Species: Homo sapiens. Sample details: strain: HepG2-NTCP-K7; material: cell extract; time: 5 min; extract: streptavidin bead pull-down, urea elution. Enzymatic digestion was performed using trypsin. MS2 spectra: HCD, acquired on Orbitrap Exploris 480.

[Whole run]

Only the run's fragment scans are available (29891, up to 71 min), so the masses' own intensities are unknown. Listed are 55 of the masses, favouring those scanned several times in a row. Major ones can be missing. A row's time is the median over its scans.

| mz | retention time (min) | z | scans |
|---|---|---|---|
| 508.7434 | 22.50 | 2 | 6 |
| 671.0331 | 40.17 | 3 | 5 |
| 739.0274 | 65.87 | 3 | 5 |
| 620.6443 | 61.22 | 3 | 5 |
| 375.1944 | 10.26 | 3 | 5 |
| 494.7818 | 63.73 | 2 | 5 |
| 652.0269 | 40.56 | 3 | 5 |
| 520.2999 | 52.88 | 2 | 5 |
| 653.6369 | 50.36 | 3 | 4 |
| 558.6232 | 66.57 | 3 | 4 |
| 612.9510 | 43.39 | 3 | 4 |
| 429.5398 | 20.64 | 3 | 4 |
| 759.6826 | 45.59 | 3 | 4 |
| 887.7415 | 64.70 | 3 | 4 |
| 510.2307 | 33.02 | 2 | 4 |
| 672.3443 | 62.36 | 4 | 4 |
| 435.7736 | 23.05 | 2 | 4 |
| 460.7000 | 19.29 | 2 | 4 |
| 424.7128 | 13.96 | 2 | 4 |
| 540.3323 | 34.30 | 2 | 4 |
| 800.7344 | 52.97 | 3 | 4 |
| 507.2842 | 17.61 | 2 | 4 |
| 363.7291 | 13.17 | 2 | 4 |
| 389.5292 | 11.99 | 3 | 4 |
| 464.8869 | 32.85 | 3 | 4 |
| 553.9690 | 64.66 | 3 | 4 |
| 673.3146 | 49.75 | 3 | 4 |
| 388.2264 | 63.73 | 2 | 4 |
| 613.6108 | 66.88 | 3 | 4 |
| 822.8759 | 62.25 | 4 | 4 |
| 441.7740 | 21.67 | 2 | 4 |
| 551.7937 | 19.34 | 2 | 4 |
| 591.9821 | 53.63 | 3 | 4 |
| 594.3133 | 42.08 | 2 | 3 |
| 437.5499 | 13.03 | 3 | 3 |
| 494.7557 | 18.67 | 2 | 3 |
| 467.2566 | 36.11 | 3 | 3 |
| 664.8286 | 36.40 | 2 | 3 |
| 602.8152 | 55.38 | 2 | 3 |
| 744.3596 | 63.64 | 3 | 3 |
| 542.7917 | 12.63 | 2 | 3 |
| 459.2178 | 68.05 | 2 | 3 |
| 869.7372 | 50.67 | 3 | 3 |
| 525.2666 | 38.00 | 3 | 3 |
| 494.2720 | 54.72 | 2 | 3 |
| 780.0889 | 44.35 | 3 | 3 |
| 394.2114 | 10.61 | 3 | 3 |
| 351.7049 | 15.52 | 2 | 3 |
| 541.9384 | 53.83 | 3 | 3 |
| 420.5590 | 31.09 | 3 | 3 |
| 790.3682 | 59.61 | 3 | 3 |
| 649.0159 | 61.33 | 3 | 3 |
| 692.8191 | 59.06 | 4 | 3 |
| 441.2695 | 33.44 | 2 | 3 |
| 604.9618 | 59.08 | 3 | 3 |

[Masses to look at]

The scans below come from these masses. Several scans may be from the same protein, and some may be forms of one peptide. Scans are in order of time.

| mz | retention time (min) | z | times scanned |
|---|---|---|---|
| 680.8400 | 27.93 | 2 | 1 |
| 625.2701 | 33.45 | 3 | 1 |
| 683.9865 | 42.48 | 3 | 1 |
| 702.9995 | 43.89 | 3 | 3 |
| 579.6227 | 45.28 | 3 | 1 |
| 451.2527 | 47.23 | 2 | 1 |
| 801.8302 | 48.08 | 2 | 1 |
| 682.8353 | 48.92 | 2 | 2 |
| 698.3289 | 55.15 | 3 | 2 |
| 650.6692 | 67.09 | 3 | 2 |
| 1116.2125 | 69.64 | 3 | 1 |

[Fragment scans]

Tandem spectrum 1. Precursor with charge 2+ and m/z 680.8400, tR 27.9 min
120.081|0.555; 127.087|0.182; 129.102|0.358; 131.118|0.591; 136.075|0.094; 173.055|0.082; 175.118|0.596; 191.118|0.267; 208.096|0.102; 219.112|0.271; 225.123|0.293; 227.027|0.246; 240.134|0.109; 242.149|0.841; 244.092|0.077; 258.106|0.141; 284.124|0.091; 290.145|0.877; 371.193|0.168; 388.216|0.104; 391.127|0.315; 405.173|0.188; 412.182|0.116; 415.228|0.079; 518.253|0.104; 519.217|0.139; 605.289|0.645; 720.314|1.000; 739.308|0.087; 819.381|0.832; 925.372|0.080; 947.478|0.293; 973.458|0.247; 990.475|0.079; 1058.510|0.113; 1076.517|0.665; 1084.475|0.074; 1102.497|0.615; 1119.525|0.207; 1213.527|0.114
Assignments:
y1: 175.12
y2: 290.15
y3: 405.17
y4: 518.25
y5: 605.29
y6: 720.31
y7: 819.38
y8: 990.48
y9: 1119.53
b2: 242.15
b3: 371.19
y8-NH3: 973.46
y9-NH3: 1102.50
b2-NH3: 225.12
QE internal: 258.11
Leading candidate: IQEK(+43.01)VDSIDDR 0.90

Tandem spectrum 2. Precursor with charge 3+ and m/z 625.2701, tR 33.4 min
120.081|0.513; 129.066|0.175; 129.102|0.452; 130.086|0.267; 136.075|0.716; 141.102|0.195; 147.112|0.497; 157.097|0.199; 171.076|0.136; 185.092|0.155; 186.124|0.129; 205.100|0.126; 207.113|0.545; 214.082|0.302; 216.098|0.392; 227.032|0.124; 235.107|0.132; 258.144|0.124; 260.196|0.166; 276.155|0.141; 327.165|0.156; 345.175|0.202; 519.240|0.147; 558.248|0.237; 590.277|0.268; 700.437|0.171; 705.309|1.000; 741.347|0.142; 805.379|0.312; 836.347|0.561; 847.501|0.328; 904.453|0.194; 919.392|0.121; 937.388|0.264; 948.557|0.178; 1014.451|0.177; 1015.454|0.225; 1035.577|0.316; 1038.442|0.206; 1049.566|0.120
Assignments:
y1: 147.11
y2: 276.16
y4: 519.24
y5: 590.28
y8: 937.39
b1: 186.12
b4: 558.25
b5: 705.31
b6: 836.35
b8: 1038.44
y1-H2O: 129.10
y1-NH3: 130.09
y2-H2O: 258.14
b7-H2O: 919.39
imm F: 120.08
Leading candidate: (+57.02)-KQEDFMTTMDANEEK 0.80; or K(+57.02)QEDFMTTMDANEEK 0.10; or anything else 0.10
Localization is not certain.

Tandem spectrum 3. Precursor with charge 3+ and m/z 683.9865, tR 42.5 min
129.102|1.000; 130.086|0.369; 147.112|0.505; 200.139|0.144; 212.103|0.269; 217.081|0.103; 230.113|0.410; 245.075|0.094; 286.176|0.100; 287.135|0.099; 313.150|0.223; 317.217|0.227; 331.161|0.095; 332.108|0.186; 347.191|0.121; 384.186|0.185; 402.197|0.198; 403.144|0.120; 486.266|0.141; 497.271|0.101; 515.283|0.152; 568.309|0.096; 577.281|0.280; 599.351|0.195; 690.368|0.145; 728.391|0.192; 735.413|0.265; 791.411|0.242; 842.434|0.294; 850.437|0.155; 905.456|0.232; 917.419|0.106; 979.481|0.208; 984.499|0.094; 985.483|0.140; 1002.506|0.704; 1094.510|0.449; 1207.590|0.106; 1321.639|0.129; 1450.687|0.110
Assignments:
y1: 147.11
y3: 347.19
y5: 577.28
y6: 690.37
y7: 791.41
y8: 905.46
y9: 1002.51
b2: 230.11
b3: 331.16
b4: 402.20
b5: 515.28
b9: 917.42
y1-H2O: 129.10
y1-NH3: 130.09
y9-H2O: 984.50
y9-NH3: 985.48
b2-H2O: 212.10
b3-H2O: 313.15
b4-H2O: 384.19
b5-H2O: 497.27
b6-H2O: 568.31
SE internal: 217.08
ED internal: 245.08
TAI internal: 286.18
SED internal: 332.11
ASED internal: 403.14
Leading candidate: TQTAIASEDMPNTLTEAEK 0.90

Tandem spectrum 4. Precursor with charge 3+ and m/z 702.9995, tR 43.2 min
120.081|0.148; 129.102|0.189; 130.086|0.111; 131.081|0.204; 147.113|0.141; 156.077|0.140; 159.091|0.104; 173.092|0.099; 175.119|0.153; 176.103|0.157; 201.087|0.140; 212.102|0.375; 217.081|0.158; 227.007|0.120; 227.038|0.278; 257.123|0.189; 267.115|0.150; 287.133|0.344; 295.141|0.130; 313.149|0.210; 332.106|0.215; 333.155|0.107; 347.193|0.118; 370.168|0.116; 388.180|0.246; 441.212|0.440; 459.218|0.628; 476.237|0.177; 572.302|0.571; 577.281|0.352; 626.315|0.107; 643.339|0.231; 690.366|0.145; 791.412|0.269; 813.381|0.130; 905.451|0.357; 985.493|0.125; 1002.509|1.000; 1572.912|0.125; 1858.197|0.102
Compared with scan 3, this peptide measures about 57.04 Da heavier. The peaks in common include that scan's y1, y3, y5, y6, y7, y8 and y9.
Assignments:
y1: 147.11
y3: 347.19
y4: 476.24
y5: 577.28
y6: 690.37
y7: 791.41
y8: 905.45
y9: 1002.51
b2: 287.13
b3: 388.18
b4: 459.22
b5: 572.30
b6: 643.34
y1-H2O: 129.10
y1-NH3: 130.09
y9-NH3: 985.49
b3-H2O: 370.17
b4-H2O: 441.21
b6-NH3: 626.32
a1: 131.08
TA internal: 173.09
EA internal: 201.09
PN internal: 212.10
SE internal: 217.08
PNT-H2O internal: 295.14
PNT internal: 313.15
SED internal: 332.11
Leading candidate: (+57.02)-TQTAIASEDMPNTLTEAEK 0.75; or anything else 0.25

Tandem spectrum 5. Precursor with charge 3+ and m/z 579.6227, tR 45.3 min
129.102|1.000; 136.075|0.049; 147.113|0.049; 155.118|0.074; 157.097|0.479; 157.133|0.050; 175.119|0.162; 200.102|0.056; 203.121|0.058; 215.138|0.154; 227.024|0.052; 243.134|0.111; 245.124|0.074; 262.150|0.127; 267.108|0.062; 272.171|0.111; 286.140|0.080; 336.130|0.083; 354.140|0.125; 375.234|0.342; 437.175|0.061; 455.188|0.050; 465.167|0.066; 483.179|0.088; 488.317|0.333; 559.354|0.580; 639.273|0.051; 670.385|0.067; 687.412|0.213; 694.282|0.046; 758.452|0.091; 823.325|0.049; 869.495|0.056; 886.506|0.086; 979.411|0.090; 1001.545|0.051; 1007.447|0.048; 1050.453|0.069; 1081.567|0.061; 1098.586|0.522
Assignments:
y1: 175.12
y2: 262.15
y3: 375.23
y4: 488.32
y5: 559.35
y6: 687.41
y7: 758.45
y8: 886.51
y9: 1001.55
y10: 1098.59
b1: 157.10
b2: 286.14
b5: 639.27
b8: 979.41
b9: 1050.45
y2-NH3: 245.12
y6-NH3: 670.39
y10-NH3: 1081.57
a1: 129.10
QA internal: 200.10
EH internal: 267.11
SEH-H2O internal: 336.13
SEH internal: 354.14
ESEH internal: 483.18
Leading candidate: (+43.01)-LESEHPDQAQAILSR 0.90

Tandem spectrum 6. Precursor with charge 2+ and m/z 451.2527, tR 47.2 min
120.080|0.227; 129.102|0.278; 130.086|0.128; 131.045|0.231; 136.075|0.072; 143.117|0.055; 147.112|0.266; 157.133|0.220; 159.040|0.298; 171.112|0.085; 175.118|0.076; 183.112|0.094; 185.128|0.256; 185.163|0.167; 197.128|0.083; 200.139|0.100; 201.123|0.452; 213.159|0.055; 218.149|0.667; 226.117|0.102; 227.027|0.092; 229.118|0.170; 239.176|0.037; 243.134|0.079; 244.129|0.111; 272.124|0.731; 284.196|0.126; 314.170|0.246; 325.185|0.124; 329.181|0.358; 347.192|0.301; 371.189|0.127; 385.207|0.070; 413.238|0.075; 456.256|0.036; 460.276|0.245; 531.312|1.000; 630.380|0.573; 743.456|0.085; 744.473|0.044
Assignments:
y1: 147.11
y2: 218.15
y3: 347.19
y4: 460.28
y5: 531.31
y6: 630.38
b1: 159.04
b2: 272.12
b3: 371.19
y1-H2O: 129.10
y1-NH3: 130.09
y2-H2O: 200.14
y2-NH3: 201.12
y3-H2O: 329.18
a1: 131.05
a2: 244.13
VA-CO internal: 143.12
AI-CO internal: 157.13
VA internal: 171.11
AI internal: 185.13
LV-CO internal: 185.16
LV internal: 213.16
IE internal: 243.13
LVA internal: 284.20
AIE internal: 314.17
AIEA internal: 385.21
VAIE internal: 413.24
Leading candidate: (+43.01)-DLVAIEAK 0.90

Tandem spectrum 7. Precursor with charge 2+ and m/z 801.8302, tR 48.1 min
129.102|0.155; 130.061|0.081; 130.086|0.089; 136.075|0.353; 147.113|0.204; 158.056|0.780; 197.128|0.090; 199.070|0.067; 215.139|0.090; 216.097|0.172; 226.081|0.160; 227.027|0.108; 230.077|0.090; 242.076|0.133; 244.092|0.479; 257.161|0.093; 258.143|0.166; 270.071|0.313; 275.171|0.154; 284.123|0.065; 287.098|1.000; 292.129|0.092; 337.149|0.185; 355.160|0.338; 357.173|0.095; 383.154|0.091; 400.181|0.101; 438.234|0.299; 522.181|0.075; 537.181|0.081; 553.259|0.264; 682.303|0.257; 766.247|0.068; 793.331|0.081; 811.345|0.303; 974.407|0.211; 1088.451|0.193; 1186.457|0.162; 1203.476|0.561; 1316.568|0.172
Assignments:
y1: 147.11
y2: 275.17
y3: 438.23
y4: 553.26
y5: 682.30
y6: 811.35
y7: 974.41
y8: 1088.45
y9: 1203.48
y10: 1316.57
b1: 158.06
b2: 287.10
b3: 400.18
y1-H2O: 129.10
y1-NH3: 130.09
y2-H2O: 257.16
y2-NH3: 258.14
y9-NH3: 1186.46
b2-NH3: 270.07
b3-NH3: 383.15
a1: 130.06
DN internal: 230.08
YQ internal: 292.13
DNYE internal: 522.18
YEED internal: 537.18
imm Y: 136.08
Leading candidate: (+43.01)-NEIDNYEEDYQK 0.85; or anything else 0.15

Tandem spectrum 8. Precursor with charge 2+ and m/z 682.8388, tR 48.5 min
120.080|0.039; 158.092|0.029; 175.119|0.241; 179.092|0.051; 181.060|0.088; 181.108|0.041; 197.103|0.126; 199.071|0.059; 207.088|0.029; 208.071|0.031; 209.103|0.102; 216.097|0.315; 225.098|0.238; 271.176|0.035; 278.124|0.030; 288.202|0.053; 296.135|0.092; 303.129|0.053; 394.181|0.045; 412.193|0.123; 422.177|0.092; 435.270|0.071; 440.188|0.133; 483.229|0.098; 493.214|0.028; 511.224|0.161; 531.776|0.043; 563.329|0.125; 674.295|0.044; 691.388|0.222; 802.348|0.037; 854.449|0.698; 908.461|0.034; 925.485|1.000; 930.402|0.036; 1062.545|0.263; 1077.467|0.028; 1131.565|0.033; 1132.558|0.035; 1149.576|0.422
Assignments:
y1: 175.12
y2: 288.20
y3: 435.27
y4: 563.33
y5: 691.39
y6: 854.45
y7: 925.49
y8: 1062.55
y8++: 531.78
y9: 1149.58
b2: 216.10
b3: 303.13
b4: 440.19
b5: 511.22
b7: 802.35
b8: 930.40
b9: 1077.47
y1-NH3: 158.09
y2-NH3: 271.18
y7-NH3: 908.46
y9-H2O: 1131.57
y9-NH3: 1132.56
b2-NH3: 199.07
b4-H2O: 422.18
b5-H2O: 493.21
a4: 412.19
a5: 483.23
HA-CO internal: 181.11
SH-CO internal: 197.10
SH-H2O internal: 207.09
HA internal: 209.10
SH internal: 225.10
SHA-H2O internal: 278.12
SHA internal: 296.14
imm F: 120.08
Leading candidate: SQSHAYQQFLR 0.99

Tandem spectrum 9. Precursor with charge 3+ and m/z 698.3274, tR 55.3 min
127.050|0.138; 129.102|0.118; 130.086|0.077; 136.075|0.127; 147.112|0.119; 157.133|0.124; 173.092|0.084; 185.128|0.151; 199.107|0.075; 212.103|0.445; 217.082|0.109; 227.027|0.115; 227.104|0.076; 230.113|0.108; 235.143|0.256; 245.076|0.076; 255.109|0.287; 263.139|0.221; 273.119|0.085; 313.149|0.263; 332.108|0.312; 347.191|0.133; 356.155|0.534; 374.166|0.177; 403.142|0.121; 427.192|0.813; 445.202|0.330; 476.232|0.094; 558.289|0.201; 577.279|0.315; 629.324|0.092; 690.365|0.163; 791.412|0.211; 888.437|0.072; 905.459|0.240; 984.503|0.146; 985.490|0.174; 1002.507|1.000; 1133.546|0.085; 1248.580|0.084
Relative to scan 3, the neutral mass is about 43.02 Da heavier. The peaks in common include scan 3's y1, y3, y5, y6, y7, y8 and y9.
Assignments:
y1: 147.11
y3: 347.19
y4: 476.23
y5: 577.28
y6: 690.37
y7: 791.41
y8: 905.46
y9: 1002.51
y10: 1133.55
y11: 1248.58
b2: 273.12
b3: 374.17
b4: 445.20
b5: 558.29
b6: 629.32
y1-H2O: 129.10
y1-NH3: 130.09
y8-NH3: 888.44
y9-H2O: 984.50
b2-H2O: 255.11
b3-H2O: 356.16
b4-H2O: 427.19
AI-CO internal: 157.13
TA internal: 173.09
AI internal: 185.13
PN internal: 212.10
SE internal: 217.08
QT internal: 230.11
ED internal: 245.08
PNT internal: 313.15
SED internal: 332.11
ASED internal: 403.14
Leading candidate: (+43.01)-TQTAIASEDMPNTLTEAEK 0.90

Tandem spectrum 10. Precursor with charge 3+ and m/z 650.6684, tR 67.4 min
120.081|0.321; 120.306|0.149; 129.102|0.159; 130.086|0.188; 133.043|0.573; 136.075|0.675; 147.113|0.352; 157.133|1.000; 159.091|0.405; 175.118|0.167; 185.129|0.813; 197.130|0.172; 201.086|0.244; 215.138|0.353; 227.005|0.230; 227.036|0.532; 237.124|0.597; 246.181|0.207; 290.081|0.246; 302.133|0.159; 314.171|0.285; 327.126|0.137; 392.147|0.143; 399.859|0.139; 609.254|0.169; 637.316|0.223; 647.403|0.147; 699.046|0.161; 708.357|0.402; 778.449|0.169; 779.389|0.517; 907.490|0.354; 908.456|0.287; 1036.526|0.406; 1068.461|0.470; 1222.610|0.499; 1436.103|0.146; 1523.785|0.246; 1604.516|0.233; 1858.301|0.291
Assignments:
y1: 147.11
y5: 647.40
y6: 778.45
y7: 907.49
y8: 1036.53
y9: 1222.61
b2: 185.13
b3: 314.17
y1-H2O: 129.10
y1-NH3: 130.09
a2: 157.13
SDV internal: 302.13
imm W: 159.09
Leading candidate: LAEISDVWEEMK(+57.02)TTLK 0.70; or anything else 0.30

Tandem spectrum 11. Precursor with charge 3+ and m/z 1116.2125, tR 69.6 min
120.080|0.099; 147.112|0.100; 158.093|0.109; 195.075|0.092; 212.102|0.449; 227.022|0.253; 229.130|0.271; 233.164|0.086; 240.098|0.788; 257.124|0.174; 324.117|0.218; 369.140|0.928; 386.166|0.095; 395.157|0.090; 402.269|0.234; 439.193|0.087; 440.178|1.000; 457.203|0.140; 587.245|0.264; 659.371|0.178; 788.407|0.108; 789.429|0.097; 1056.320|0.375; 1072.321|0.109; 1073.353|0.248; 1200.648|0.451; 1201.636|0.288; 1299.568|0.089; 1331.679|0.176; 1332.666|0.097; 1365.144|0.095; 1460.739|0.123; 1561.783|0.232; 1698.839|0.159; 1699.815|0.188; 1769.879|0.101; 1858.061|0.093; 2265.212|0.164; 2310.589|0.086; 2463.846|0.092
Assignments: none
Leading candidate: not identified

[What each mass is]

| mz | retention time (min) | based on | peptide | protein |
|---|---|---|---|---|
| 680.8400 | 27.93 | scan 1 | IQEK(+43.01)VDSIDDR | SPTBN1 |
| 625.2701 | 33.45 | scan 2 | (+57.02)-KQEDFMTTMDANEEK (site uncertain) | SPTBN1 |
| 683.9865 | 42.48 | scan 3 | TQTAIASEDMPNTLTEAEK | SPTBN1 |
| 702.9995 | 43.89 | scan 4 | (+57.02)-TQTAIASEDMPNTLTEAEK (uncertain) | SPTBN1, if the peptide is right |
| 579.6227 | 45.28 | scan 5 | (+43.01)-LESEHPDQAQAILSR | SPTBN1 |
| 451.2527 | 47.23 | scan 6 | (+43.01)-DLVAIEAK | SPTBN1 |
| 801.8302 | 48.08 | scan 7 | (+43.01)-NEIDNYEEDYQK | SPTBN1 |
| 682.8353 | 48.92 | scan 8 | SQSHAYQQFLR | SPTBN1 |
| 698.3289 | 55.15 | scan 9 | (+43.01)-TQTAIASEDMPNTLTEAEK | SPTBN1 |
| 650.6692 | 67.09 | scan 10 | LAEISDVWEEMK(+57.02)TTLK (uncertain) | SPTBN1, if the peptide is right |
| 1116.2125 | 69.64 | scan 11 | not assigned | - |

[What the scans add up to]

- Scans 1, 2, 3, 5, 6, 7, 8 and 9: 7 peptides of Spectrin beta chain, non-erythrocytic 1 (SPTBN1, Q01082). These scans cover residues 1004-1011, 1022-1036, 1081-1099, 1109-1120, 1166-1176, 1210-1224 and 1246-1256 of its 2364 residues. Scans 4 and 10 may belong here too.